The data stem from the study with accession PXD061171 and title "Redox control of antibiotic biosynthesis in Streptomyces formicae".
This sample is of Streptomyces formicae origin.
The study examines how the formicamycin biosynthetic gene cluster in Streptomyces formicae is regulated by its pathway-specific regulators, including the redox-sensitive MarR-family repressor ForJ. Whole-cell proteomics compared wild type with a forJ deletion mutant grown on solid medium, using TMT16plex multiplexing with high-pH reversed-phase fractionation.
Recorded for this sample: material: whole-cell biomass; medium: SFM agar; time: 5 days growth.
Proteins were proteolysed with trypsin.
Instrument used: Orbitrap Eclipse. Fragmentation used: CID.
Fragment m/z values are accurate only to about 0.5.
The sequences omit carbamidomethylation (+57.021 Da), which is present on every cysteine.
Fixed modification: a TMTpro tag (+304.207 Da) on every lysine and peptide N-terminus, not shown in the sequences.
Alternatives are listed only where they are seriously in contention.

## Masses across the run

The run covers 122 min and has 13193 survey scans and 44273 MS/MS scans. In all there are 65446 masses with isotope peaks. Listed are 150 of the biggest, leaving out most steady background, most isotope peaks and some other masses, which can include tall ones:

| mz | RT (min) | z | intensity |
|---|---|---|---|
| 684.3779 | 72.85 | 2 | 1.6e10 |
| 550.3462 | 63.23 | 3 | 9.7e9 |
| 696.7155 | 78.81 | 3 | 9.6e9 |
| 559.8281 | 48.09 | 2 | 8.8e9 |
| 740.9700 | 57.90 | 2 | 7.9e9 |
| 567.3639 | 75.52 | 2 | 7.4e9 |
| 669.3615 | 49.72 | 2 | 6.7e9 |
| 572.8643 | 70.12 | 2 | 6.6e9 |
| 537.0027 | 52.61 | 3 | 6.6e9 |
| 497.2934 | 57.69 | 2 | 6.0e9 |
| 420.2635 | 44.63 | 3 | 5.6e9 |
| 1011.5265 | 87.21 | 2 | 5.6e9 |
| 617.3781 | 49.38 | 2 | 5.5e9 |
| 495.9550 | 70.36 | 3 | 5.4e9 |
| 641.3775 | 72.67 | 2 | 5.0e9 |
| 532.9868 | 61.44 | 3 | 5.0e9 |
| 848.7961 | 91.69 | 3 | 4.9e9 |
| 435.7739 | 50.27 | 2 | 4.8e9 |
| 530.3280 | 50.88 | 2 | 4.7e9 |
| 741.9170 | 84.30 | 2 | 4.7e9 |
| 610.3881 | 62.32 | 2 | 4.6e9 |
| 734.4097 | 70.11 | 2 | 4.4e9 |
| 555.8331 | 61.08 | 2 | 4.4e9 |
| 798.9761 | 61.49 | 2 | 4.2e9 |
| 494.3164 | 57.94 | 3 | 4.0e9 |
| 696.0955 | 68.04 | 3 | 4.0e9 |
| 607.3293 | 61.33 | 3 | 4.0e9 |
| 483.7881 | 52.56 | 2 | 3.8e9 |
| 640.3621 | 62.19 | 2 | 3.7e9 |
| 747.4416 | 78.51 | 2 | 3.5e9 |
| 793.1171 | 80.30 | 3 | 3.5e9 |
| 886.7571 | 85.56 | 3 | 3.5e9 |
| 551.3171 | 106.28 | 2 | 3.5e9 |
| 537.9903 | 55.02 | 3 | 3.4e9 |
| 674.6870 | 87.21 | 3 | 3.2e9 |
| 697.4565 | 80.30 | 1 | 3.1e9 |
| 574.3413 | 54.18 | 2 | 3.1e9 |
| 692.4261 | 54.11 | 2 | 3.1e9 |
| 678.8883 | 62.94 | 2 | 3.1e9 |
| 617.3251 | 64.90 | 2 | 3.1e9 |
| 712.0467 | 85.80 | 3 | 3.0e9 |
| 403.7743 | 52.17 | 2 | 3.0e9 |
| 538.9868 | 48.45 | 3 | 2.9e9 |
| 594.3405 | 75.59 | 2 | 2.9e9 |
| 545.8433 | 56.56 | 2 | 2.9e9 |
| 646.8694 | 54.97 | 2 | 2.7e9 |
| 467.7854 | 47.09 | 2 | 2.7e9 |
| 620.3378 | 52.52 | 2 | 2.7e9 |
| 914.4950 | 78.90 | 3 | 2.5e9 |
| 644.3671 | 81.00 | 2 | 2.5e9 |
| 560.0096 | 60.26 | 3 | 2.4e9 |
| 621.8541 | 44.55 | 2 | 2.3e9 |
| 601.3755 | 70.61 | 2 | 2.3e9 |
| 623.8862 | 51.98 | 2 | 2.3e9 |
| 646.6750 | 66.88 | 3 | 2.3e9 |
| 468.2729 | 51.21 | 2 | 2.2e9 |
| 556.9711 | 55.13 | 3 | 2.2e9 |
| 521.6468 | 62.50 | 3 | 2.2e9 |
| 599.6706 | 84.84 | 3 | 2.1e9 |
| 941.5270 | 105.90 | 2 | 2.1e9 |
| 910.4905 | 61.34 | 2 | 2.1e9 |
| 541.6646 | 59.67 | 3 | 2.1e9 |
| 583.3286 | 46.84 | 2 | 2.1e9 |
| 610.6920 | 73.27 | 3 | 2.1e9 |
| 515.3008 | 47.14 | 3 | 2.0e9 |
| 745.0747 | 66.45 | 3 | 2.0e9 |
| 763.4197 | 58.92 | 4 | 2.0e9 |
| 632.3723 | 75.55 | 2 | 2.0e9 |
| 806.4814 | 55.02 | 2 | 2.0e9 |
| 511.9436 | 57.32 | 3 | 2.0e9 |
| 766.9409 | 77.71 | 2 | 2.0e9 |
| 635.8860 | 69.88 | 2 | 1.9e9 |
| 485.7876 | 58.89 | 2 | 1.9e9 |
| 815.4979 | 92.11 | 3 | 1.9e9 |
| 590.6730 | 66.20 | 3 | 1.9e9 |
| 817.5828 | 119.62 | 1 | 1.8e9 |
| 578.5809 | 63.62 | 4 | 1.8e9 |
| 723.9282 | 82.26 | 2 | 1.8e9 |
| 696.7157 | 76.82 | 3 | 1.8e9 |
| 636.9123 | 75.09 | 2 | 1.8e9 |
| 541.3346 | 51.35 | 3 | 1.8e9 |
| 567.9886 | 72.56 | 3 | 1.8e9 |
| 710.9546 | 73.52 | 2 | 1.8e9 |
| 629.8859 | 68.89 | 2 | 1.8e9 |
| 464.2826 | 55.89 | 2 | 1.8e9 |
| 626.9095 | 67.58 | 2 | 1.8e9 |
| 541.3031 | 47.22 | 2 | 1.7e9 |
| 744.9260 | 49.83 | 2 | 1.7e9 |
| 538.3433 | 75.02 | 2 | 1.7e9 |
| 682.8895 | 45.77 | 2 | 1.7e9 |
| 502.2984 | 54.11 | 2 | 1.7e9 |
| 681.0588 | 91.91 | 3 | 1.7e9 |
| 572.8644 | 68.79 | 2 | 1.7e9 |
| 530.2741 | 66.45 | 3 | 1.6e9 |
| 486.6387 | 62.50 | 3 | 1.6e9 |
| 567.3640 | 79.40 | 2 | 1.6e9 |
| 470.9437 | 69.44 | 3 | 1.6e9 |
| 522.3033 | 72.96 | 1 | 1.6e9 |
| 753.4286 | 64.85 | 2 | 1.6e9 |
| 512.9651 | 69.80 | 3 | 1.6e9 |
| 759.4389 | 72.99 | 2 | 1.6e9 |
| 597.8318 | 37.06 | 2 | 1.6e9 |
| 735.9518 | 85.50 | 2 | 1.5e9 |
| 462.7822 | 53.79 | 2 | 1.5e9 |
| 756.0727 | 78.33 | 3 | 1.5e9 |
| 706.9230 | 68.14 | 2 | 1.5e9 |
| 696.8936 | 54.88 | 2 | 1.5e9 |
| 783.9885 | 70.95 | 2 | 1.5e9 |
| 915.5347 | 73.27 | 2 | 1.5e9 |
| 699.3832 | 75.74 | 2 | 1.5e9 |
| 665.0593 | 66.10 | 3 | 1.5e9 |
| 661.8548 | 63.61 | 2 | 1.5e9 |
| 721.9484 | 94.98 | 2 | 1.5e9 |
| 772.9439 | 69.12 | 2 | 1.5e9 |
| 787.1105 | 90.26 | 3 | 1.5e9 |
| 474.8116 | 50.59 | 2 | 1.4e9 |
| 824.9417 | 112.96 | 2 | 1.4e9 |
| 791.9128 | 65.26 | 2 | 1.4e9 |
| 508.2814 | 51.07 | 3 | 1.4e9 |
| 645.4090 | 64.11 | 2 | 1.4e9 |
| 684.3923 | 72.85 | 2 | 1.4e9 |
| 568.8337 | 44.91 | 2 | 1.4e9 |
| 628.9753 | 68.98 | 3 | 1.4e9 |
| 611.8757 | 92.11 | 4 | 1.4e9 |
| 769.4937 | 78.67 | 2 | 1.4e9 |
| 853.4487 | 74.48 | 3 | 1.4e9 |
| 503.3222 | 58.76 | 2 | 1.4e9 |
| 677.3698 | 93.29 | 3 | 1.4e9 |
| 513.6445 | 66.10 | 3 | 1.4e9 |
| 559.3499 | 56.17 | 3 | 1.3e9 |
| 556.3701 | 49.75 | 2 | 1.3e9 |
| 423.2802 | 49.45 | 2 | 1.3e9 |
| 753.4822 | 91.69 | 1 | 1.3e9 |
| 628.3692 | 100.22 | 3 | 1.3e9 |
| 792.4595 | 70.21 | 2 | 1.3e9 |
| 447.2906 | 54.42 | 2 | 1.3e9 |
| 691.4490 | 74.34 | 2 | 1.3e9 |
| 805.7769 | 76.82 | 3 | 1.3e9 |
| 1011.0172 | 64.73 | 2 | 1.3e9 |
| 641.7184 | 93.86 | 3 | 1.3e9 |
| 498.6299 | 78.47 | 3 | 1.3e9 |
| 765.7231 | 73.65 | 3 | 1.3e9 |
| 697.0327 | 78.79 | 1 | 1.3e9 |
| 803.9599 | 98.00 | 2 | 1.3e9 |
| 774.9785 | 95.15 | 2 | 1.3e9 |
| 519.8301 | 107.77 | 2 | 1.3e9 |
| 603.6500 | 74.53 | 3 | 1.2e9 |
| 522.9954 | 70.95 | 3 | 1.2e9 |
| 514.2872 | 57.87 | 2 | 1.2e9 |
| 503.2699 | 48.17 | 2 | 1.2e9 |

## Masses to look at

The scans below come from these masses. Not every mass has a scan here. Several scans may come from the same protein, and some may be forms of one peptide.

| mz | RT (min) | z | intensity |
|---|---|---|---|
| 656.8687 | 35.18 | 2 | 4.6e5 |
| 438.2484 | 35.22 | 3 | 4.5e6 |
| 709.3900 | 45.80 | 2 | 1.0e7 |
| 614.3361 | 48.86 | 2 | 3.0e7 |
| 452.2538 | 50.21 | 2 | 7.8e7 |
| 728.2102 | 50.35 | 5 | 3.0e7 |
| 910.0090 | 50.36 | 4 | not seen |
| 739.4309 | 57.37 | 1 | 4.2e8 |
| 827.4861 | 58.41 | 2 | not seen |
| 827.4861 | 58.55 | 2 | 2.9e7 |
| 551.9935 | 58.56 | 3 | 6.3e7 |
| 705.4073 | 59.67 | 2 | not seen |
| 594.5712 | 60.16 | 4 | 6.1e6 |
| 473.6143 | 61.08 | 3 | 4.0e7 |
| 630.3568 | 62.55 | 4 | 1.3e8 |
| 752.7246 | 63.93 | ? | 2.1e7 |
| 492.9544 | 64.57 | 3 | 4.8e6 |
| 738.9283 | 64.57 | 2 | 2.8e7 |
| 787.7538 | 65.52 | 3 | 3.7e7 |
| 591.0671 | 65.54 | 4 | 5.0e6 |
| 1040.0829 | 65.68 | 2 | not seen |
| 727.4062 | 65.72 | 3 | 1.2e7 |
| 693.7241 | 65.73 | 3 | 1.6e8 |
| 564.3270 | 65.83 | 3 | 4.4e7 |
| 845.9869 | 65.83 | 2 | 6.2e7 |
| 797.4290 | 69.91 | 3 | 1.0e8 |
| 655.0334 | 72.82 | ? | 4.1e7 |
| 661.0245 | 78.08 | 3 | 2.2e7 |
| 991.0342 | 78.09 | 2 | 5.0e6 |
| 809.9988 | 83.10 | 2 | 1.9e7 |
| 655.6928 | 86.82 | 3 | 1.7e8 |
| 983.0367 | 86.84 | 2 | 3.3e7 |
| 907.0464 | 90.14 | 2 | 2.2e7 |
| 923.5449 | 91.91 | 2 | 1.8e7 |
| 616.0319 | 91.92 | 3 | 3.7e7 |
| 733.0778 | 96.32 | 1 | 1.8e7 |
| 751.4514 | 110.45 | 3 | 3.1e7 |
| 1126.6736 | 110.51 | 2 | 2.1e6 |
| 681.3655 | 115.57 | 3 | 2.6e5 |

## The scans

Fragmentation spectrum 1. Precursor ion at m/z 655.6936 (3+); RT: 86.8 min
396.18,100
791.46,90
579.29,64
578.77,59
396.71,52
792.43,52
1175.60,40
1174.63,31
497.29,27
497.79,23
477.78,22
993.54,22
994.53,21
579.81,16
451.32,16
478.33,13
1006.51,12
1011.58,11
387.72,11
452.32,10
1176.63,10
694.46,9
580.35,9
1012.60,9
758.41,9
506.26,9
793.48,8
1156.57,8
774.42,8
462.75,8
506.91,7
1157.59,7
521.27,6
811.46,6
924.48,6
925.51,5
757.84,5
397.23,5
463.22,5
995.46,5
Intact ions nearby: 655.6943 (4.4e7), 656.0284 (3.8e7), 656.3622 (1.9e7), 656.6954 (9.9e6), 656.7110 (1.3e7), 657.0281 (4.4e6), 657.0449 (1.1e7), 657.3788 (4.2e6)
Fragment assignments: 451.32 is y1 +K; 580.35 is y2 +E; 694.46 is y3 +N; 791.46 is y4 +P; 396.18 is y4²⁺; 477.78 is y5²⁺ +Y; 521.27 is y6²⁺ +S; 811.46 is b4; 924.48 is b5 +L; 462.75 is b5²⁺; 1011.58 is b6 +S; 506.26 is b6²⁺; 1174.63 is b7 +Y; 757.84 is b10²⁺ +PNE; 774.42 is y4-NH3; 993.54 is b6-H2O; 497.29 is b6-H2O²⁺; 1156.57 is b7-H2O; 578.77 is b7-H2O²⁺; 792.43 is y4 isotope; 1157.59 is b7-H2O isotope
Top hit: VMFELSYPNEK (confident, 99%)
From: Large ribosomal subunit protein uL16 (rplP, A0A291QDE3)

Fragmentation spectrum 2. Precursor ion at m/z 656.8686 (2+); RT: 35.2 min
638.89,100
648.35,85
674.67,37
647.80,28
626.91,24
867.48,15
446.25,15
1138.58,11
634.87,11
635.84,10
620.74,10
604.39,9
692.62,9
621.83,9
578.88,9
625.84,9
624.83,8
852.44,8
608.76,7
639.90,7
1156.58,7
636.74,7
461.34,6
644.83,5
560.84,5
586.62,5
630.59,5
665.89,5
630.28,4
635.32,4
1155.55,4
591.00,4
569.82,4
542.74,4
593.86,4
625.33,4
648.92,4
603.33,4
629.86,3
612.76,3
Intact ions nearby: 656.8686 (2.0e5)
Fragment assignments: 446.25 is y4; 852.44 is y8; 461.34 is b1 +R; 867.48 is b5; 1138.58 is b8 +AVT; 648.35 is prec-H2O²⁺
Top hit: RGYGEAVTR (probable, 90%)
From: Acetyltransferase, GNAT family (KY5_6454, A0A291QIQ7)

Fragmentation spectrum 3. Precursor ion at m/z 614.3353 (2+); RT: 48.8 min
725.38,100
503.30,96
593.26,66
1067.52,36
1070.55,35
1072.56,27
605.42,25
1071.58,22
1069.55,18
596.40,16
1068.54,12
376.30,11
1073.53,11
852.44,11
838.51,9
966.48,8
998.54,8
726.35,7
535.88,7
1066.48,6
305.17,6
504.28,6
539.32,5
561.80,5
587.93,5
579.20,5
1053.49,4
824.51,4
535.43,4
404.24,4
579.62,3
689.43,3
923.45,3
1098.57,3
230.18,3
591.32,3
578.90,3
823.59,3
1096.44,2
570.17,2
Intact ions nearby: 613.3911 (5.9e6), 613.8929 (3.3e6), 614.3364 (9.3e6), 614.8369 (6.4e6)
Fragment assignments: 503.30 is y4; 689.43 is y6 +AD; 852.44 is y7 +Y; 376.30 is b1 +A; 539.32 is b2 +Y; 725.38 is b4 +AD; 838.51 is b5 +L; 966.48 is b6 +Q; 1053.49 is b7 +S; 605.42 is prec-H2O²⁺; 504.28 is y4 isotope; 726.35 is b4 isotope
Top hit: AYADLQSR (confident, 99%)
From: Acetyltransferase, GNAT family (KY5_6454, A0A291QIQ7)

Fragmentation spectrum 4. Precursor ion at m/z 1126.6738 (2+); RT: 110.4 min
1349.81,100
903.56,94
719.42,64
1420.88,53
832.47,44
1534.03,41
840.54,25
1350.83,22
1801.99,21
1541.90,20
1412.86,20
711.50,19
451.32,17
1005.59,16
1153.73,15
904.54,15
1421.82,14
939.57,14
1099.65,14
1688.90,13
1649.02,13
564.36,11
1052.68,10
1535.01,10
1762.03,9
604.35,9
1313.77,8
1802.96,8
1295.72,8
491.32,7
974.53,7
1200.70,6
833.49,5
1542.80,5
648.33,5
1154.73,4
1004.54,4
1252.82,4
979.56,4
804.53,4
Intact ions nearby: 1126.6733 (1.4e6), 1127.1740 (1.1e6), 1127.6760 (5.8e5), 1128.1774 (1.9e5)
Fragment assignments: 451.32 is y1 +K; 564.36 is y2 +L; 711.50 is y3 +F; 840.54 is y4 +E; 939.57 is y5 +V; 1052.68 is y6 +L; 1153.73 is y7 +T; 1252.82 is y8 +V; 1349.81 is y9 +P; 1420.88 is y10 +A; 1534.03 is y11 +I; 1649.02 is y12 +D; 1762.03 is y13 +L; 491.32 is b2 +GE; 604.35 is b3 +L; 719.42 is b4 +D; 832.47 is b5 +I; 903.56 is b6 +A; 1099.65 is b8 +PV; 1200.70 is b9 +T; 1313.77 is b10 +L; 1412.86 is b11 +V; 1541.90 is b12 +E; 1688.90 is b13 +F; 1801.99 is b14 +L; 1295.72 is b10-H2O; 804.53 is a5; 833.49 is b5 isotope; 904.54 is b6 isotope; 1154.73 is y7 isotope; 1350.83 is y9 isotope; 1421.82 is y10 isotope; 1535.01 is y11 isotope; 1542.80 is b12 isotope; 1802.96 is b14 isotope
Top hit: GELDIAPVTLVEFLK (confident, 99%)
From: Chorismate dehydratase (mqnA, A0A291QDT4)

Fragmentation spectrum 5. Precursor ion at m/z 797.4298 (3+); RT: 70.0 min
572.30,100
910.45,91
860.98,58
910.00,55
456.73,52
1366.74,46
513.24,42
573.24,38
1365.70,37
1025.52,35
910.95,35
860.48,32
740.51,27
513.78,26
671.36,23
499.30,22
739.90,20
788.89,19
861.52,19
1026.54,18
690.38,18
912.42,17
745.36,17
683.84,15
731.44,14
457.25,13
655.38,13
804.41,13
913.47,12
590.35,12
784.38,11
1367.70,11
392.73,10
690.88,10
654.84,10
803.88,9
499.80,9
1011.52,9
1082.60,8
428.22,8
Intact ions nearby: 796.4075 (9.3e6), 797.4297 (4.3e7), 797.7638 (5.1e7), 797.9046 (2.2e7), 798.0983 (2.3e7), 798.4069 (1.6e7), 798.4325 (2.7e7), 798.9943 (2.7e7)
Fragment assignments: 572.30 is y5; 671.36 is y6 +V; 1011.52 is y9 +VQL; 1082.60 is y10 +A; 1365.70 is y13 +PAD; 683.84 is y13²⁺; 590.35 is b3 +DAV; 428.22 is b6²⁺ +HGA; 1025.52 is b8 +GL; 513.24 is b8²⁺; 654.84 is b11²⁺ +PAD; 690.38 is b12²⁺ +A; 860.48 is b15²⁺ +VQL; 910.45 is b16²⁺ +V; 392.73 is b5²⁺ or y7²⁺; 456.73 is b7²⁺ or y8²⁺; 739.90 is y14²⁺ or b13²⁺; 784.38 is y7 or b5; 803.88 is y16²⁺ or b14²⁺; 912.42 is y8 or b7; 573.24 is y5 isotope; 1026.54 is b8 isotope
Top hit: DAVHGAGLPADAVQLVPGENR (confident, 99%)
From: Gamma-glutamyl phosphate reductase (proA, A0A291Q8B3)

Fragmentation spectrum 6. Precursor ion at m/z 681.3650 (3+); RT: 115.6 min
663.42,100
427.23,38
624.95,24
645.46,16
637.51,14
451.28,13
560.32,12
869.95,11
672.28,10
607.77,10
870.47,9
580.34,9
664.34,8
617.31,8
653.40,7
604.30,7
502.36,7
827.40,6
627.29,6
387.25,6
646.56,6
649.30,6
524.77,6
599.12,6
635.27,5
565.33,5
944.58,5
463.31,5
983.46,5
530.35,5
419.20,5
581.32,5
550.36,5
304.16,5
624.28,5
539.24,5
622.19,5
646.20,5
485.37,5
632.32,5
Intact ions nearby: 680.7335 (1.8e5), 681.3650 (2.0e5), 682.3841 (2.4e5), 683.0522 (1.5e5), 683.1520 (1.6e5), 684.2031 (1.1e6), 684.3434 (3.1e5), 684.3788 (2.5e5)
Fragment assignments: 304.16 is y2 +ER; 419.20 is y3 +D; 627.29 is y5 +HA; 827.40 is y7 +TV; 983.46 is y9 +GV; 604.30 is b3 +ALD; 530.35 is b8²⁺; 869.95 is b15²⁺
Top hit: ALDALAEAGVTVHADER (probable, 90%)
From: Gamma-glutamyl phosphate reductase (proA, A0A291Q8B3)

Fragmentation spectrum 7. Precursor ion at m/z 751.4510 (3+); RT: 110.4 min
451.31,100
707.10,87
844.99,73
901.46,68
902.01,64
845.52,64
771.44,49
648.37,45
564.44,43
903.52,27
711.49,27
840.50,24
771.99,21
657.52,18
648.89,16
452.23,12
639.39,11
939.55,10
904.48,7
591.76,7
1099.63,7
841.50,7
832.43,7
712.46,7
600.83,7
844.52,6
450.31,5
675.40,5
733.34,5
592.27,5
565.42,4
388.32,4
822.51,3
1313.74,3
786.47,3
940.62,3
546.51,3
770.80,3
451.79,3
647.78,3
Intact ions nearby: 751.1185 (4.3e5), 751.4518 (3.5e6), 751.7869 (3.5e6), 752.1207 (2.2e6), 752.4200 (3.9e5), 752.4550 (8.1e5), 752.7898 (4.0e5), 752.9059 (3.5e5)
The same neutral mass as scan 4, at another charge and at about the same time. Shared peaks include scan 4's b6, b8, b10, y1, y2, y3, y4 and y5.
Fragment assignments: 451.31 is y1 +K; 564.44 is y2 +L; 711.49 is y3 +F; 840.50 is y4 +E; 939.55 is y5 +V; 675.40 is y9²⁺; 832.43 is b5; 903.52 is b6 +A; 1099.63 is b8 +PV; 600.83 is b9²⁺ +T; 1313.74 is b10 +L; 657.52 is b10²⁺; 707.10 is b11²⁺ +V; 771.44 is b12²⁺ +E; 844.99 is b13²⁺ +F; 901.46 is b14²⁺ +L; 822.51 is y4-H2O; 591.76 is b9-H2O²⁺; 648.37 is b10-H2O²⁺; 565.42 is y2 isotope; 712.46 is y3 isotope; 841.50 is y4 isotope; 904.48 is b6 isotope; 940.62 is y5 isotope
Top hit: GELDIAPVTLVEFLK (confident, 99%)
From: Chorismate dehydratase (mqnA, A0A291QDT4)

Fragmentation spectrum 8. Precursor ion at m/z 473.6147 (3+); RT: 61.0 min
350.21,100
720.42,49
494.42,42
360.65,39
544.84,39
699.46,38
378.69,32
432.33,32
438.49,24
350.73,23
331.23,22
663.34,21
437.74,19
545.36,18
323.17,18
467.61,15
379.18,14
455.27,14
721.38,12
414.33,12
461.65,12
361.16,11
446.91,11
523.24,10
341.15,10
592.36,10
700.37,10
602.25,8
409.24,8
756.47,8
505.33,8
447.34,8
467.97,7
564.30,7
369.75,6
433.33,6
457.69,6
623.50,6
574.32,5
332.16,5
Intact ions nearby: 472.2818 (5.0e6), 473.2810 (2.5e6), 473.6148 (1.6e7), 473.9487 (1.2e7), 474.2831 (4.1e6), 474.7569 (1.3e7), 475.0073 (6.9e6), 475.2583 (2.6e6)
Fragment assignments: 331.23 is y3 +GVR; 432.33 is y4 +T; 545.36 is y5 +L; 602.25 is y6 +G; 699.46 is y7 +P; 350.21 is y7²⁺; 756.47 is y8 +G; 378.69 is y8²⁺; 457.69 is y10²⁺ +SA; 505.33 is b2 +SL; 592.36 is b3 +S; 663.34 is b4 +A; 720.42 is b5 +G; 409.24 is b6²⁺ +P; 437.74 is b7²⁺ +G; 494.42 is b8²⁺ +L; 544.84 is b9²⁺ +T; 369.75 is y8-H2O²⁺; 574.32 is b3-H2O; 414.33 is y9²⁺ or y4-H2O; 467.61 is prec-H2O³⁺; 433.33 is y4 isotope; 700.37 is y7 isotope; 721.38 is b5 isotope
Top hit: SLSAGPGLTGVR (confident, 99%)
From: OpcA, an allosteric effector of glucose-6-phosphate dehydrogenase, actinobacterial (KY5_1862, A0A291Q515)

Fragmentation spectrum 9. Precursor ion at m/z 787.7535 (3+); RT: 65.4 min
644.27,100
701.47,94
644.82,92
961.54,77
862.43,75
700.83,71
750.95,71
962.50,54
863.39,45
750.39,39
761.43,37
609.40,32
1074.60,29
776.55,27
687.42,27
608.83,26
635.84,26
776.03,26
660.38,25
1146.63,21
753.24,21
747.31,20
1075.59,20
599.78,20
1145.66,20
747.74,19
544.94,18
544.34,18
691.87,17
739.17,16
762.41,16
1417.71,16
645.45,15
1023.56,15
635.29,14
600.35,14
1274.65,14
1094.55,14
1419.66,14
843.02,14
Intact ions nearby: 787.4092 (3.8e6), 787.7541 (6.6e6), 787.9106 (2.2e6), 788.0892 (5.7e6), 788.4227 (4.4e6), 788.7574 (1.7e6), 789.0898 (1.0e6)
Fragment assignments: 660.38 is y6; 761.43 is y7 +T; 862.43 is y8 +T; 961.54 is y9 +V; 1074.60 is y10 +I; 1145.66 is y11 +A; 1274.65 is y12 +E; 544.34 is b7²⁺; 608.83 is b8²⁺ +E; 644.27 is b9²⁺ +A; 700.83 is b10²⁺ +I; 750.39 is b11²⁺ +V; 1094.55 is b18²⁺; 776.55 is y15-H2O²⁺; 687.42 is b3-H2O; 635.29 is b9-H2O²⁺; 691.87 is b10-H2O²⁺; 762.41 is y7 isotope; 863.39 is y8 isotope; 962.50 is y9 isotope; 1075.59 is y10 isotope
Top hit: LWTSGHTEAIVTTSQQAAR (probable, 90%)
From: Gamma-glutamyl phosphate reductase (proA, A0A291Q8B3)

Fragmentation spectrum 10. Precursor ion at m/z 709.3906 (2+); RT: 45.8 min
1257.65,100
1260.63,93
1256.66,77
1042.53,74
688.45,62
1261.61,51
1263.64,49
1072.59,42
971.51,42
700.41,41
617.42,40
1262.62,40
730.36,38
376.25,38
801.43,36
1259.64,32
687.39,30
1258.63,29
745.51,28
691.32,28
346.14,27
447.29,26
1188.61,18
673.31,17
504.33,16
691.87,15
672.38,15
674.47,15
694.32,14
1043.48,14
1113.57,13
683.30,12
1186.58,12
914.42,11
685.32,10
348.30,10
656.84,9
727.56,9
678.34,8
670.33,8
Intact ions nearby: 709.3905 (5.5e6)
Fragment assignments: 346.14 is y4; 673.31 is y7 +PTE; 730.36 is y8 +G; 801.43 is y9 +A; 914.42 is y10 +L; 971.51 is y11 +G; 1042.53 is y12 +A; 376.25 is b1 +A; 447.29 is b2 +A; 504.33 is b3 +G; 617.42 is b4 +L; 688.45 is b5 +A; 745.51 is b6 +G; 1072.59 is b9 +PTE; 1186.58 is b11 +GG; 670.33 is b5-H2O; 348.30 is a1; 700.41 is prec-H2O²⁺; 1043.48 is y12 isotope
Top hit: AAGLAGPTEGGGR (confident, 99%)
From: Trans-aconitate 2-methyltransferase (tam, A0A291QA42)

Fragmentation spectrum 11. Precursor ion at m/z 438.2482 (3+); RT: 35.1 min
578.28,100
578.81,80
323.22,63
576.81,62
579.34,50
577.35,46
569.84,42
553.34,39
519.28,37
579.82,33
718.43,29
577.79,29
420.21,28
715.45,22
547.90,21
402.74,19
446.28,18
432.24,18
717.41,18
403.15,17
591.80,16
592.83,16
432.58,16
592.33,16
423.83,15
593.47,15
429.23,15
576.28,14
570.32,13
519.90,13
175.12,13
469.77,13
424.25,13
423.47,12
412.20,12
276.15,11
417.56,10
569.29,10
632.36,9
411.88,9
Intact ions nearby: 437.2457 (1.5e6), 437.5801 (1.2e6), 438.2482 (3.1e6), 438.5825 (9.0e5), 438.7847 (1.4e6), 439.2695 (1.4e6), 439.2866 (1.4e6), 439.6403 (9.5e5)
Fragment assignments: 175.12 is y1 +R; 276.15 is y2 +T; 446.28 is y4 +AV; 632.36 is y6 +GE; 469.77 is b6²⁺; 519.28 is b7²⁺ +V; 569.84 is b8²⁺ +T; 432.58 is prec-H2O³⁺
Top hit: RGYGEAVTR (probable, 90%)
From: Acetyltransferase, GNAT family (KY5_6454, A0A291QIQ7)

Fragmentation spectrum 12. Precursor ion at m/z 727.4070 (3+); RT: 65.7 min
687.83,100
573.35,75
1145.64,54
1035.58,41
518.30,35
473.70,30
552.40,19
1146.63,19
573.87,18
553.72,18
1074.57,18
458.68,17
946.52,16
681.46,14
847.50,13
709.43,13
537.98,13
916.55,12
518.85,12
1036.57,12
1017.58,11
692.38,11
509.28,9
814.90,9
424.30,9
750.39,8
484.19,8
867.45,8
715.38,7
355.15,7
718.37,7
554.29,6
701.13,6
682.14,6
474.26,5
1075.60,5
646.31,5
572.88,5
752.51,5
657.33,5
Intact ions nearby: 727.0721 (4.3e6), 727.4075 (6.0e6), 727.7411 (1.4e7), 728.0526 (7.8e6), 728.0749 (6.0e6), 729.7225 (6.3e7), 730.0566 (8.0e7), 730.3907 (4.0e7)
Fragment assignments: 552.40 is y2 +KT; 681.46 is y3 +E; 752.51 is y4 +A; 867.45 is y5 +D; 1035.58 is y7 +PA; 518.30 is y7²⁺; 553.72 is y8²⁺ +A; 718.37 is b4; 847.50 is b5 +E; 424.30 is b5²⁺; 946.52 is b6 +V; 473.70 is b6²⁺; 1074.57 is b7 +Q; 537.98 is b7²⁺; 1145.64 is b8 +A; 573.35 is b8²⁺; 657.33 is b10²⁺ +PA; 715.38 is b11²⁺ +D; 750.39 is b12²⁺ +A; 814.90 is b13²⁺ +E; 1017.58 is y7-H2O; 509.28 is y7-H2O²⁺; 1036.57 is y7 isotope; 1075.60 is b7 isotope; 1146.63 is b8 isotope
Top hit: VSLNEVQAPADAEKT (confident, 99%)
From: Putative secreted protein (KY5_1774c, A0A291Q5B0)

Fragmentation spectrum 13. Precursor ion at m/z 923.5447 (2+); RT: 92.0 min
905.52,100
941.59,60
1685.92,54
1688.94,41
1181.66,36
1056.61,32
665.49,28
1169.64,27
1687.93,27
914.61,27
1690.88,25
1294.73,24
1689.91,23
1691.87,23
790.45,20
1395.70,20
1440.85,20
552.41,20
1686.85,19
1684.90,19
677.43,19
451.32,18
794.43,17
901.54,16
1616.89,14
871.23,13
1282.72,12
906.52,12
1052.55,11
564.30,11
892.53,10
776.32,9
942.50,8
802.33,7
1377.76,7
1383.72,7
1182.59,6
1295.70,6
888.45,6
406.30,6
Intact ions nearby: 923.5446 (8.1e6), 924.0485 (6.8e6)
Fragment assignments: 451.32 is y1 +K; 552.41 is y2 +T; 665.49 is y3 +L; 794.43 is y4 +E; 941.59 is y5 +F; 1056.61 is y6 +D; 1169.64 is y7 +L; 1282.72 is y8 +L; 1383.72 is y9 +T; 1440.85 is y10 +G; 406.30 is b1 +T; 564.30 is b3 +GT; 677.43 is b4 +L; 790.45 is b5 +L; 905.52 is b6 +D; 1052.55 is b7 +F; 1181.66 is b8 +E; 1294.73 is b9 +L; 1395.70 is b10 +T; 888.45 is b6-NH3; 1377.76 is b10-H2O; 914.61 is prec-H2O²⁺; 906.52 is b6 isotope; 942.50 is y5 isotope; 1182.59 is b8 isotope; 1295.70 is b9 isotope
Top hit: TGTLLDFELTK (confident, 99%)
From: Chorismate dehydratase (mqnA, A0A291QDT4)

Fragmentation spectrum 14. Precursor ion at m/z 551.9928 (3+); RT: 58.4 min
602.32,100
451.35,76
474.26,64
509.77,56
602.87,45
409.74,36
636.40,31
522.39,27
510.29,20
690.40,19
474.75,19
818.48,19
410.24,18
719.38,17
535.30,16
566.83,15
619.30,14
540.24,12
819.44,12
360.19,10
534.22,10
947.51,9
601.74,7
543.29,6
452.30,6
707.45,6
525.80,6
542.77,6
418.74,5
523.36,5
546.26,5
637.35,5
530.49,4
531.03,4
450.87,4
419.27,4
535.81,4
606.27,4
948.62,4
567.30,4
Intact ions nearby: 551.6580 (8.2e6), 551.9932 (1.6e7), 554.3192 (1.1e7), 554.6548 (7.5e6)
Fragment assignments: 451.35 is y1 +K; 522.39 is y2 +A; 636.40 is y3 +N; 707.45 is y4 +A; 418.74 is y5²⁺ +E; 606.27 is b3 +TAE; 719.38 is b4 +I; 360.19 is b4²⁺; 818.48 is b5 +V; 409.74 is b5²⁺; 947.51 is b6 +E; 474.26 is b6²⁺; 509.77 is b7²⁺ +A; 566.83 is b8²⁺ +N; 602.32 is b9²⁺ +A; 619.30 is y3-NH3; 690.40 is y4-NH3; 452.30 is y1 isotope; 523.36 is y2 isotope; 637.35 is y3 isotope; 819.44 is b5 isotope; 948.62 is b6 isotope
Top hit: TAEIVEANAK (confident, 99%)
From: Gamma-glutamyl phosphate reductase (proA, A0A291Q8B3)

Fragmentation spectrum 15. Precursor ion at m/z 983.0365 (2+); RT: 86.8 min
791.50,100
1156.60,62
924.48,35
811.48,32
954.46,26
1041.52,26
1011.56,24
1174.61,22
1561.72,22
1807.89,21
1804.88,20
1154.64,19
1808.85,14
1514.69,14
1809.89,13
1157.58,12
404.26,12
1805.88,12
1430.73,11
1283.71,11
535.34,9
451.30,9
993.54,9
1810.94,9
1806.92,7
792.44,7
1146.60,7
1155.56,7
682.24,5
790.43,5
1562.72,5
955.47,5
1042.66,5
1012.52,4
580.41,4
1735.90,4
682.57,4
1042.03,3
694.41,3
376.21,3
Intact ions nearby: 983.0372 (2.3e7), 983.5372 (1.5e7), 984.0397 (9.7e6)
Same neutral mass as scan 1, in a different charge state and at about the same time. Shared peaks include scan 1's b4, b5, b6, b7, y1, y2, y3 and y4.
Fragment assignments: 451.30 is y1 +K; 580.41 is y2 +E; 694.41 is y3 +N; 791.50 is y4 +P; 954.46 is y5 +Y; 1041.52 is y6 +S; 1154.64 is y7 +L; 1283.71 is y8 +E; 1430.73 is y9 +F; 1561.72 is y10 +M; 404.26 is b1 +V; 535.34 is b2 +M; 682.24 is b3 +F; 811.48 is b4 +E; 924.48 is b5 +L; 1011.56 is b6 +S; 1174.61 is b7 +Y; 1514.69 is b10 +PNE; 993.54 is b6-H2O; 1156.60 is b7-H2O; 376.21 is a1; 1146.60 is a7; 792.44 is y4 isotope; 955.47 is y5 isotope; 1012.52 is b6 isotope; 1155.56 is y7 isotope; 1157.58 is b7-H2O isotope; 1562.72 is y10 isotope
Top hit: VMFELSYPNEK (confident, 99%)
From: Large ribosomal subunit protein uL16 (rplP, A0A291QDE3)

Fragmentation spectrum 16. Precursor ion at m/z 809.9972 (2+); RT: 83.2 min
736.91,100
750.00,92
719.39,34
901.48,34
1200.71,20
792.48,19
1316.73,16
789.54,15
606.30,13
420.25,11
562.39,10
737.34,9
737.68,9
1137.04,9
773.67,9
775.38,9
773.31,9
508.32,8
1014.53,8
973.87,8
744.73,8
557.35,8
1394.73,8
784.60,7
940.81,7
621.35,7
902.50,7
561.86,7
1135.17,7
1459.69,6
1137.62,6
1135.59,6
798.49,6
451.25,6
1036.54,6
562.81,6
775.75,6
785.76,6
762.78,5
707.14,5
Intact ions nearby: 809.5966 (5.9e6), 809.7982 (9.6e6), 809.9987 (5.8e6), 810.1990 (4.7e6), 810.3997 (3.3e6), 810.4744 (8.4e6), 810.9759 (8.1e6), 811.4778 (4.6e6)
Fragment assignments: no ion series assigned
Top hit: no confident match

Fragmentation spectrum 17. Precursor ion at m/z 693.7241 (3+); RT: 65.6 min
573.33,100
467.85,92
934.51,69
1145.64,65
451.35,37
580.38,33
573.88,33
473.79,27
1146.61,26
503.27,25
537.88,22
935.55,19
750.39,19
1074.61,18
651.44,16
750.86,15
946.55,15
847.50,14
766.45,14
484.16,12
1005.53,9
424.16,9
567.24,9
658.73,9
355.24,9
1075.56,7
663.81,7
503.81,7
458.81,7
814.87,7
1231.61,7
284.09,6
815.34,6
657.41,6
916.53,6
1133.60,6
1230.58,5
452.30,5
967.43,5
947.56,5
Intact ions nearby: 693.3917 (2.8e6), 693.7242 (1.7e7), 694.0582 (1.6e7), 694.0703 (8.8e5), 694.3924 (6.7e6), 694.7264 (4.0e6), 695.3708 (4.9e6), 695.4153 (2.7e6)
Relative to scan 12, this peptide measures about 101.05 Da lighter. The peaks in common include scan 12's b6²⁺, b7, b7²⁺, b8, b8²⁺, b10²⁺, b12²⁺ and b13²⁺. Moved by the same mass: that scan's y2 to 451.35 (y1 here), y3 to 580.38 (y2 here), y4 to 651.44 (y3 here), y5 to 766.45 (y4 here), y7 to 934.51 (y6 here).
Fragment assignments: 451.35 is y1 +K; 580.38 is y2 +E; 651.44 is y3 +A; 766.45 is y4 +D; 934.51 is y6 +PA; 467.85 is y6²⁺; 1005.53 is y7 +A; 503.27 is y7²⁺; 1133.60 is y8 +Q; 567.24 is y8²⁺; 847.50 is b5; 946.55 is b6 +V; 473.79 is b6²⁺; 1074.61 is b7 +Q; 537.88 is b7²⁺; 1145.64 is b8 +A; 573.33 is b8²⁺; 657.41 is b10²⁺ +PA; 750.39 is b12²⁺ +DA; 814.87 is b13²⁺ +E; 916.53 is y6-H2O; 452.30 is y1 isotope; 935.55 is y6 isotope; 947.56 is b6 isotope; 1075.56 is b7 isotope; 1146.61 is b8 isotope
Top hit: VSLNEVQAPADAEK (confident, 99%)
From: Putative secreted protein (KY5_1774c, A0A291Q5B0)

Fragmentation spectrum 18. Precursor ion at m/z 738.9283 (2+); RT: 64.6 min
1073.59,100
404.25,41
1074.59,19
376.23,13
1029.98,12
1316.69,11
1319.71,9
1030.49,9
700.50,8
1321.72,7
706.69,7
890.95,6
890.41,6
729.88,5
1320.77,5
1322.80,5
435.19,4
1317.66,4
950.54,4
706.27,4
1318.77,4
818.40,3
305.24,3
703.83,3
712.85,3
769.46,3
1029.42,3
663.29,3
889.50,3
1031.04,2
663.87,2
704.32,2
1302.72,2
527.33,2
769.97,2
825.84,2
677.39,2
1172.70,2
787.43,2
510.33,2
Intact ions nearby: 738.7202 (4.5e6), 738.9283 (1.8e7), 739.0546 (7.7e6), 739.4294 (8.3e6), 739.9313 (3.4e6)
Fragment assignments: 527.33 is y5; 818.40 is y8 +GAY; 889.50 is y9 +A; 1073.59 is y11 +PS; 404.25 is b1 +V; 787.43 is b6; 950.54 is b7 +Y; 1302.72 is b11; 510.33 is y5-NH3; 769.46 is b6-H2O; 1029.42 is b8-H2O; 1030.49 is b8-NH3; 376.23 is a1; 729.88 is prec-H2O²⁺; 1074.59 is y11 isotope
Top hit: VPSAGAYPAALR (confident, 99%)
From: Putative membrane protein (KY5_4048, A0A291QC33)

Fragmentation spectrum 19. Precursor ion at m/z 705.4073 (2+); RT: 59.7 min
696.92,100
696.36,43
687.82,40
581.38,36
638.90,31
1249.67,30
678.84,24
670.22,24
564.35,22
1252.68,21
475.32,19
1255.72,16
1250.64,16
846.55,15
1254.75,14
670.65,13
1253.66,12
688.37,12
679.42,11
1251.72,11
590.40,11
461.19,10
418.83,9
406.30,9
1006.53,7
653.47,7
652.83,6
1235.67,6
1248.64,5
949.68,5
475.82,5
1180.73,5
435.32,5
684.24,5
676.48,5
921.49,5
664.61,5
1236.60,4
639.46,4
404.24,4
Fragment assignments: 590.40 is b3 +ALT; 1235.67 is b9; 461.19 is a2 or y8²⁺; 696.36 is prec-H2O²⁺; 1236.60 is b9 isotope
Top hit: ALTPAYVTNR (likely, 75%)
From: Large ribosomal subunit protein uL16 (rplP, A0A291QDE3), if the peptide is right

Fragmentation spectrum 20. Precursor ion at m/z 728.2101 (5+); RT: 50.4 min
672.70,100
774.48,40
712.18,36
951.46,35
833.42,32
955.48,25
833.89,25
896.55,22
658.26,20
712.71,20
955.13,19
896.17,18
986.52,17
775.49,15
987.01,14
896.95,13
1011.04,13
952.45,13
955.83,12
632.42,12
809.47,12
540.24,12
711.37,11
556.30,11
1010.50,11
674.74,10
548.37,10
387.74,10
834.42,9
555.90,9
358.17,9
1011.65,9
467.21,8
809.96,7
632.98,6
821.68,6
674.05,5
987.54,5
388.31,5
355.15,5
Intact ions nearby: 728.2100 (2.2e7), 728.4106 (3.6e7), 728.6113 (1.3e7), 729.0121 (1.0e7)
Fragment assignments: 548.37 is y2 +PK; 774.48 is y4 +PE; 387.74 is y4²⁺; 809.47 is y9²⁺; 986.52 is y12²⁺ +PEQ; 658.26 is y12³⁺; 896.55 is y16³⁺; 951.46 is b6; 833.42 is b10²⁺; 1010.50 is b13²⁺ +PEQ; 955.48 is b18³⁺; 775.49 is y4 isotope; 952.45 is b6 isotope
Top hit: EETGTEPQGKPEQPVQSKPEPK (probable, 90%)
From: Putative secreted protein (KY5_1774c, A0A291Q5B0)

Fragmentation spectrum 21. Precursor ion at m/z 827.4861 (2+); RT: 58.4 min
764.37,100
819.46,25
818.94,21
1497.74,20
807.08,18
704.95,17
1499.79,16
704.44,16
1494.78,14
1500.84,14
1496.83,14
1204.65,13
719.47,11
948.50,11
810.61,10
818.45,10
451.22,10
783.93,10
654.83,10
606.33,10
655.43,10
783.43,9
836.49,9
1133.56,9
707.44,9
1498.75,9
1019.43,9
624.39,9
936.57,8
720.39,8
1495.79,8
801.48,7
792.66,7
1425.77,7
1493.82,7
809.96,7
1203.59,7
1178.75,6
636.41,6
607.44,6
The same neutral mass as scan 14, at another charge and at about the same time. The peaks in common include scan 14's b3, b4, y1, y3 and y4.
Fragment assignments: 451.22 is y1 +K; 636.41 is y3 +NA; 707.44 is y4 +A; 836.49 is y5 +E; 606.33 is b3 +TAE; 719.47 is b4 +I; 1203.59 is b9; 801.48 is b5-NH3
Top hit: TAEIVEANAK (confident, 99%)
From: Gamma-glutamyl phosphate reductase (proA, A0A291Q8B3)

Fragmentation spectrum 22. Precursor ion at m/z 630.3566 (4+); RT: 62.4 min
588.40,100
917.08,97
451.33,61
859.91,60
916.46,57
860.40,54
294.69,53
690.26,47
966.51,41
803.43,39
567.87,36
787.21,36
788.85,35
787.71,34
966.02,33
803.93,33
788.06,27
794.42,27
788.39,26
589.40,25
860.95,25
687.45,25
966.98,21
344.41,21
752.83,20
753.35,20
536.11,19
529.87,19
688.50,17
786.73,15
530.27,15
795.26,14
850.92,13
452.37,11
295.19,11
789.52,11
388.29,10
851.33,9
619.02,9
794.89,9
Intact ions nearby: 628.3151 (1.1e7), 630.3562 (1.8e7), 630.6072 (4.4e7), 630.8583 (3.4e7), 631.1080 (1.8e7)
Fragment assignments: 451.33 is y1 +K; 588.40 is y2 +H; 294.69 is y2²⁺; 687.45 is y3 +V; 344.41 is y3²⁺; 788.85 is y11²⁺; 752.83 is b11²⁺; 803.43 is b12²⁺ +T; 859.91 is b13²⁺ +L; 916.46 is b14²⁺ +L; 966.51 is b15²⁺ +V; 690.26 is b16³⁺ +H; 794.42 is b12-H2O²⁺; 850.92 is b13-H2O²⁺; 452.37 is y1 isotope; 589.40 is y2 isotope
Top hit: AQRPSVCNSAETLLVHK (confident, 99%)
From: Gamma-glutamyl phosphate reductase (proA, A0A291Q8B3)

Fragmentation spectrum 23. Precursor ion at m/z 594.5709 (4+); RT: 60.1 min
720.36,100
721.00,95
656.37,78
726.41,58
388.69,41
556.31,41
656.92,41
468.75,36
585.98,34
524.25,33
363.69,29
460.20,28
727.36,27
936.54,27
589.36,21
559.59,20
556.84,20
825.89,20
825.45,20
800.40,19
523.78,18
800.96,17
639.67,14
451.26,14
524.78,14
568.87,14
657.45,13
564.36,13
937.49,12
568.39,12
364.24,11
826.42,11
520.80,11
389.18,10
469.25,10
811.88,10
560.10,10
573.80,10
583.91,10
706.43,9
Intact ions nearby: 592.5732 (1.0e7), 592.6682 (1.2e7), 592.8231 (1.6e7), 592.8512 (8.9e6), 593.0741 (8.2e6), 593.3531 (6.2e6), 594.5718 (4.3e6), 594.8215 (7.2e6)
Fragment assignments: 460.20 is y4; 589.36 is y5 +E; 726.41 is y6 +H; 363.69 is y6²⁺; 936.54 is y8 +PI; 468.75 is y8²⁺; 800.40 is y14²⁺; 388.69 is b4²⁺; 520.80 is b6²⁺ +TY; 556.31 is b7²⁺ +A; 656.37 is b9²⁺ +AE; 720.36 is b10²⁺ +Q; 825.89 is b12²⁺ +PI; 727.36 is y6 isotope; 937.49 is y8 isotope
Top hit: RVTDTYAAEQPIHELTAR (confident, 99%)
From: OpcA, an allosteric effector of glucose-6-phosphate dehydrogenase, actinobacterial (KY5_1862, A0A291Q515)

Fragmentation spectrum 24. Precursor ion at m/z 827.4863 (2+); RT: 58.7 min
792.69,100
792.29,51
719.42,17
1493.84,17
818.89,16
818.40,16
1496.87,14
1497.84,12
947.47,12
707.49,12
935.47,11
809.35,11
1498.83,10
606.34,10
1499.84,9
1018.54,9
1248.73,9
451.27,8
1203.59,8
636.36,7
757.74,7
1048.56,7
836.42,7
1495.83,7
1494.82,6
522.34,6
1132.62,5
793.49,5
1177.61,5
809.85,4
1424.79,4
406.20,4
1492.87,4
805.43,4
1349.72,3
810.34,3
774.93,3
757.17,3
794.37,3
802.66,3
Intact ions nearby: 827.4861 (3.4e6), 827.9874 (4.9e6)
Same precursor as scan 21 and at about the same time. The peaks in common include scan 21's b3, b4, b9, y1, y3, y4 and y5.
Fragment assignments: 451.27 is y1 +K; 522.34 is y2 +A; 636.36 is y3 +N; 707.49 is y4 +A; 836.42 is y5 +E; 935.47 is y6 +V; 1048.56 is y7 +I; 1177.61 is y8 +E; 1248.73 is y9 +A; 406.20 is b1 +T; 606.34 is b3 +AE; 719.42 is b4 +I; 947.47 is b6 +VE; 1018.54 is b7 +A; 1132.62 is b8 +N; 1203.59 is b9 +A
Top hit: TAEIVEANAK (confident, 99%)
From: Gamma-glutamyl phosphate reductase (proA, A0A291Q8B3)

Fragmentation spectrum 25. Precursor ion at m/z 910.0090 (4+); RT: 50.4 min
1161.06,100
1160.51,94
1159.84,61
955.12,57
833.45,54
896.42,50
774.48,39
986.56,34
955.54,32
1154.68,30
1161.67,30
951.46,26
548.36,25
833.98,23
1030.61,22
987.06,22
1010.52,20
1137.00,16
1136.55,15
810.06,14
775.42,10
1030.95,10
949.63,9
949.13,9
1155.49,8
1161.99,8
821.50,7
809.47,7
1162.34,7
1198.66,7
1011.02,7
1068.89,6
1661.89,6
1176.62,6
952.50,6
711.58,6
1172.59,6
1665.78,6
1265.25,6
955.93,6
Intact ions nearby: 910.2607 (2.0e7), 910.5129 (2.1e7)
The same neutral mass as scan 20, at another charge and at about the same time. Recurring here: that scan's b10²⁺, b13²⁺, b18³⁺, y2, y4, y9²⁺, y12²⁺ and y16³⁺.
Fragment assignments: 548.36 is y2 +PK; 774.48 is y4 +PE; 711.58 is y7²⁺ +QSK; 809.47 is y9²⁺ +PV; 986.56 is y12²⁺ +PEQ; 821.50 is y14³⁺ +GK; 896.42 is y16³⁺ +PQ; 1068.89 is y21³⁺; 951.46 is b6; 1176.62 is b8 +PQ; 1665.78 is b10 +GK; 833.45 is b10²⁺; 1010.52 is b13²⁺ +PEQ; 1172.59 is b16²⁺ +PVQ; 955.12 is b18³⁺ +SK; 1030.95 is b20³⁺ +PE; 775.42 is y4 isotope; 952.50 is b6 isotope
Top hit: EETGTEPQGKPEQPVQSKPEPK (probable, 90%)
From: Putative secreted protein (KY5_1774c, A0A291Q5B0)

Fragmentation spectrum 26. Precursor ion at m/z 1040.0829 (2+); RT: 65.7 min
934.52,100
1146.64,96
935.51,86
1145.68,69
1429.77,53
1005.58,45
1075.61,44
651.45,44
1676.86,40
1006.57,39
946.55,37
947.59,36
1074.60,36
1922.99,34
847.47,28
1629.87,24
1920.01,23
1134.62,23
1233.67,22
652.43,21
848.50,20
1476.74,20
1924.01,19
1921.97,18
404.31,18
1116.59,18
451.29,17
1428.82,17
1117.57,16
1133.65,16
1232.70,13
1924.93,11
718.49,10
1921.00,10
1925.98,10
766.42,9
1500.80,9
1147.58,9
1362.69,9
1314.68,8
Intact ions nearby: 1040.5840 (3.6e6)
The same neutral mass as scan 17, at another charge and at about the same time. Recurring here: scan 17's b7, b8, y1, y3, y4, y6, y7 and y8.
Fragment assignments: 451.29 is y1 +K; 651.45 is y3 +AE; 766.42 is y4 +D; 934.52 is y6 +PA; 1005.58 is y7 +A; 1133.65 is y8 +Q; 1232.70 is y9 +V; 404.31 is b1 +V; 718.49 is b4 +SLN; 847.47 is b5 +E; 946.55 is b6 +V; 1074.60 is b7 +Q; 1145.68 is b8 +A; 1428.82 is b11 +PAD; 1116.59 is y8-NH3; 652.43 is y3 isotope
Top hit: VSLNEVQAPADAEK (confident, 99%)
From: Putative secreted protein (KY5_1774c, A0A291Q5B0)

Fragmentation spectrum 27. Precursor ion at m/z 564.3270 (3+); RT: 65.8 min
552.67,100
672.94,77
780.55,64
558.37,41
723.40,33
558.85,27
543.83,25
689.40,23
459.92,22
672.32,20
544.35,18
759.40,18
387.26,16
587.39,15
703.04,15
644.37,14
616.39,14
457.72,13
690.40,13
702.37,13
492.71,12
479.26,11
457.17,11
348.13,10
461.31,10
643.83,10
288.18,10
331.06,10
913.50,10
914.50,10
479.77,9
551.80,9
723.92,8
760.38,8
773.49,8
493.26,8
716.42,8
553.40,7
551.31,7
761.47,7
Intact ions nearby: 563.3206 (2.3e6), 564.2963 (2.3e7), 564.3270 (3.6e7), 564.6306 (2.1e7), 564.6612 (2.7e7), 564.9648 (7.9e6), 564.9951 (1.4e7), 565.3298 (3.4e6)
Fragment assignments: 288.18 is y2 +LR; 587.39 is y5 +TVV; 716.42 is y6 +E; 773.49 is y7 +G; 461.31 is b2 +VG; 689.40 is b4 +VE; 459.92 is b7²⁺ +AGT; 552.67 is b9²⁺ +GE; 702.37 is b12²⁺ +TVV; 759.40 is b13²⁺ +L; 543.83 is b9-H2O²⁺; 387.26 is y3 or y7²⁺; 558.37 is prec-H2O³⁺; 690.40 is b4 isotope
Top hit: VGVEAGTGETVVLR (confident, 99%)
From: OpcA, an allosteric effector of glucose-6-phosphate dehydrogenase, actinobacterial (KY5_1862, A0A291Q515)

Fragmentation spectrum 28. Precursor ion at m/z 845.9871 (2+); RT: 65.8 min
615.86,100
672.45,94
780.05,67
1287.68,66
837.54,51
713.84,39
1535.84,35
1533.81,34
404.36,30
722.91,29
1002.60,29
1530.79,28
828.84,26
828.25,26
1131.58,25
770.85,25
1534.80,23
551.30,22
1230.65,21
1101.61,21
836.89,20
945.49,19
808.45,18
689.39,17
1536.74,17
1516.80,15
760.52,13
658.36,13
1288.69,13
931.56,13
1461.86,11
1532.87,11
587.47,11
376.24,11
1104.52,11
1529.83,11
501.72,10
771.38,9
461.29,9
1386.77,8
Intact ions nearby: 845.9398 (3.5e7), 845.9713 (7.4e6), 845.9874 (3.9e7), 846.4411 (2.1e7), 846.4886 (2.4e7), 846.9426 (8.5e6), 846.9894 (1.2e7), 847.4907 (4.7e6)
Same neutral mass as scan 27, at another charge and at about the same time. Recurring here: scan 27's b2, b4 and y5.
Fragment assignments: 587.47 is y5; 931.56 is y9; 1002.60 is y10 +A; 501.72 is y10²⁺; 1131.58 is y11 +E; 1230.65 is y12 +V; 615.86 is y12²⁺; 1287.68 is y13 +G; 404.36 is b1 +V; 461.29 is b2 +G; 689.39 is b4 +VE; 760.52 is b5 +A; 1104.52 is b9; 1516.80 is b13; 376.24 is a1; 836.89 is prec-H2O²⁺; 1288.69 is y13 isotope
Top hit: VGVEAGTGETVVLR (confident, 99%)
From: OpcA, an allosteric effector of glucose-6-phosphate dehydrogenase, actinobacterial (KY5_1862, A0A291Q515)

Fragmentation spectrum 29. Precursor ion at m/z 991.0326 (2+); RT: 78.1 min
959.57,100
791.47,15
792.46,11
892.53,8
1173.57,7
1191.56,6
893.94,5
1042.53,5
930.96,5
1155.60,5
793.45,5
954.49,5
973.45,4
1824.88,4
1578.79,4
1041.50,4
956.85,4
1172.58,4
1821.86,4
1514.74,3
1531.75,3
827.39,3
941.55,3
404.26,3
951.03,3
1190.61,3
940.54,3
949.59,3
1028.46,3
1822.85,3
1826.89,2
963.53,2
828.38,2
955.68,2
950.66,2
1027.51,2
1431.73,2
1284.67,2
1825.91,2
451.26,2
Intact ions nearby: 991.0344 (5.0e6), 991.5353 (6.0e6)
Relative to scan 1, the neutral mass is about 15.99 Da heavier. Shared peaks include that scan's y1 and y4. Shifted by that mass: scan 1's b4 to 827.39, b5 to 940.54, b6 to 1027.51, b7 to 1190.61.
Fragment assignments: 451.26 is y1 +K; 791.47 is y4 +PNE; 954.49 is y5 +Y; 1041.50 is y6 +S; 404.26 is b1 +V; 827.39 is b4 +M(ox)FE; 940.54 is b5 +L; 1027.51 is b6 +S; 1190.61 is b7 +Y; 1172.58 is b7-H2O; 1173.57 is b7-NH3; 955.68 is y5 isotope
Top hit: VM(ox)FELSYPNEK (probable, 90%)
From: Large ribosomal subunit protein uL16 (rplP, A0A291QDE3)

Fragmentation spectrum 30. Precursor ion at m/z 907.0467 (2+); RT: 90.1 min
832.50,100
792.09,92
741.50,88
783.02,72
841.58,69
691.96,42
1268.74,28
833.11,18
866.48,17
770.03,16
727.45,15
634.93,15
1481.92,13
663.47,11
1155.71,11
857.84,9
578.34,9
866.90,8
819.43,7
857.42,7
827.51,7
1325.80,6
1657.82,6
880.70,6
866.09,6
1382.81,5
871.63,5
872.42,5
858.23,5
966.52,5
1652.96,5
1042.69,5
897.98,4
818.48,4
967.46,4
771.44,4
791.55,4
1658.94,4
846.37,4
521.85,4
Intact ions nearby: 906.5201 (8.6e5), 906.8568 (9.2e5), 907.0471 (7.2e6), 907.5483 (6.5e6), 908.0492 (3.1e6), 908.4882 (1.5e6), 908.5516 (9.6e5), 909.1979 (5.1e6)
Fragment assignments: 771.44 is y8; 857.42 is b5; 1042.69 is b7 +AN; 521.85 is b7²⁺; 1155.71 is b8 +L; 578.34 is b8²⁺; 1268.74 is b9 +L; 634.93 is b9²⁺; 1325.80 is b10 +G; 663.47 is b10²⁺; 1382.81 is b11 +G; 691.96 is b11²⁺; 1481.92 is b12 +V; 741.50 is b12²⁺; 792.09 is b13²⁺ +T; 841.58 is b14²⁺ +V; 783.02 is b13-H2O²⁺; 832.50 is b14-H2O²⁺; 897.98 is prec-H2O²⁺
Top hit: RPVAEANLLGGVTVL (confident, 99%)
From: Putative secreted protein (KY5_1774c, A0A291Q5B0)

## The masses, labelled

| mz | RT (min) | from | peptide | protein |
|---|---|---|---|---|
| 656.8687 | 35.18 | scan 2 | RGYGEAVTR | Acetyltransferase, GNAT family (A0A291QIQ7) |
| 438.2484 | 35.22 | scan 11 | RGYGEAVTR | Acetyltransferase, GNAT family (A0A291QIQ7) |
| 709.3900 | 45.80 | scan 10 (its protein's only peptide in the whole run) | AAGLAGPTEGGGR | tam (rests on one peptide) |
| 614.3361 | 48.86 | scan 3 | AYADLQSR | Acetyltransferase, GNAT family (A0A291QIQ7) |
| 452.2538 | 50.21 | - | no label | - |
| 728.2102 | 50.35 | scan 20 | EETGTEPQGKPEQPVQSKPEPK | Putative secreted protein (A0A291Q5B0) |
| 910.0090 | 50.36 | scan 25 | EETGTEPQGKPEQPVQSKPEPK | Putative secreted protein (A0A291Q5B0) |
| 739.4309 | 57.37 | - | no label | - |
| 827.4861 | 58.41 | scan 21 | TAEIVEANAK | proA |
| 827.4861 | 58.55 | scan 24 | TAEIVEANAK | proA |
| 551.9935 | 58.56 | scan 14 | TAEIVEANAK | proA |
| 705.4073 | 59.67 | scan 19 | ALTPAYVTNR (uncertain) | rplP, if the peptide is right |
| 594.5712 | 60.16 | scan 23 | RVTDTYAAEQPIHELTAR | OpcA, an allosteric effector of glucose-6-phosphate dehydrogenase, actinobacterial (A0A291Q515) |
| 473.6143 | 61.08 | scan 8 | SLSAGPGLTGVR | OpcA, an allosteric effector of glucose-6-phosphate dehydrogenase, actinobacterial (A0A291Q515) |
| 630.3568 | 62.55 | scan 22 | AQRPSVCNSAETLLVHK | proA |
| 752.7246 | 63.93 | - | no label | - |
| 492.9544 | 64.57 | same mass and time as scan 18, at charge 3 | VPSAGAYPAALR | Putative membrane protein (A0A291QC33) |
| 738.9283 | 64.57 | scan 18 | VPSAGAYPAALR | Putative membrane protein (A0A291QC33) |
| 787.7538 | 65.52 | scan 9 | LWTSGHTEAIVTTSQQAAR | proA |
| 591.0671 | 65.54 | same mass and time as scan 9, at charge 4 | LWTSGHTEAIVTTSQQAAR | proA |
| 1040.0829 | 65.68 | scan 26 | VSLNEVQAPADAEK | Putative secreted protein (A0A291Q5B0) |
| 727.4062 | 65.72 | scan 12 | VSLNEVQAPADAEKT | Putative secreted protein (A0A291Q5B0) |
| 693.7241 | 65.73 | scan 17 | VSLNEVQAPADAEK | Putative secreted protein (A0A291Q5B0) |
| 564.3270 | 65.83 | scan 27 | VGVEAGTGETVVLR | OpcA, an allosteric effector of glucose-6-phosphate dehydrogenase, actinobacterial (A0A291Q515) |
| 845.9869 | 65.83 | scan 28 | VGVEAGTGETVVLR | OpcA, an allosteric effector of glucose-6-phosphate dehydrogenase, actinobacterial (A0A291Q515) |
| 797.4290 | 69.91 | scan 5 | DAVHGAGLPADAVQLVPGENR | proA |
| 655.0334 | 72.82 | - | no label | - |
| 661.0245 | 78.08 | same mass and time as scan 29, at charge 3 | VM(ox)FELSYPNEK | rplP |
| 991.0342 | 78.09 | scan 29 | VM(ox)FELSYPNEK | rplP |
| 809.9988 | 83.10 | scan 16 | no label | - |
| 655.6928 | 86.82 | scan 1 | VMFELSYPNEK | rplP |
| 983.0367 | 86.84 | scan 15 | VMFELSYPNEK | rplP |
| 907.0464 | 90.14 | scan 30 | RPVAEANLLGGVTVL | Putative secreted protein (A0A291Q5B0) |
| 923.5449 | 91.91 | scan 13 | TGTLLDFELTK | mqnA |
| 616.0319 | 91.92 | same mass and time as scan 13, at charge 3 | TGTLLDFELTK | mqnA |
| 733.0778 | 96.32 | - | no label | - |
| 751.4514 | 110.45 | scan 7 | GELDIAPVTLVEFLK | mqnA |
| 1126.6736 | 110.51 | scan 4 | GELDIAPVTLVEFLK | mqnA |
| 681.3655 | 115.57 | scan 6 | ALDALAEAGVTVHADER | proA |

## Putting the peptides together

- Scans 2, 3 and 11: 2 peptides of Acetyltransferase, GNAT family (KY5_6454, A0A291QIQ7). These scans cover residues 145-152 and 213-221 of its 266 residues.
- Scans 4, 7 and 13: 2 peptides of Chorismate dehydratase (mqnA, A0A291QDT4). These scans cover residues 53-63 and 76-90 of its 307 residues.
- Scans 5, 6, 9, 14, 21, 22 and 24: 5 peptides of Gamma-glutamyl phosphate reductase (proA, A0A291Q8B3). These scans cover residues 53-62, 175-195, 261-277, 287-303 and 349-367 of its 430 residues.
- Scans 8, 23, 27 and 28: 3 peptides of OpcA, an allosteric effector of glucose-6-phosphate dehydrogenase, actinobacterial (KY5_1862, A0A291Q515). These scans cover residues 87-100, 147-164 and 230-241 of its 344 residues.
- Scans 12, 17, 20, 25, 26 and 30: 4 peptides of Putative secreted protein (KY5_1774c, A0A291Q5B0). These scans cover residues 67-81, 153-167 and 244-265 of its 305 residues.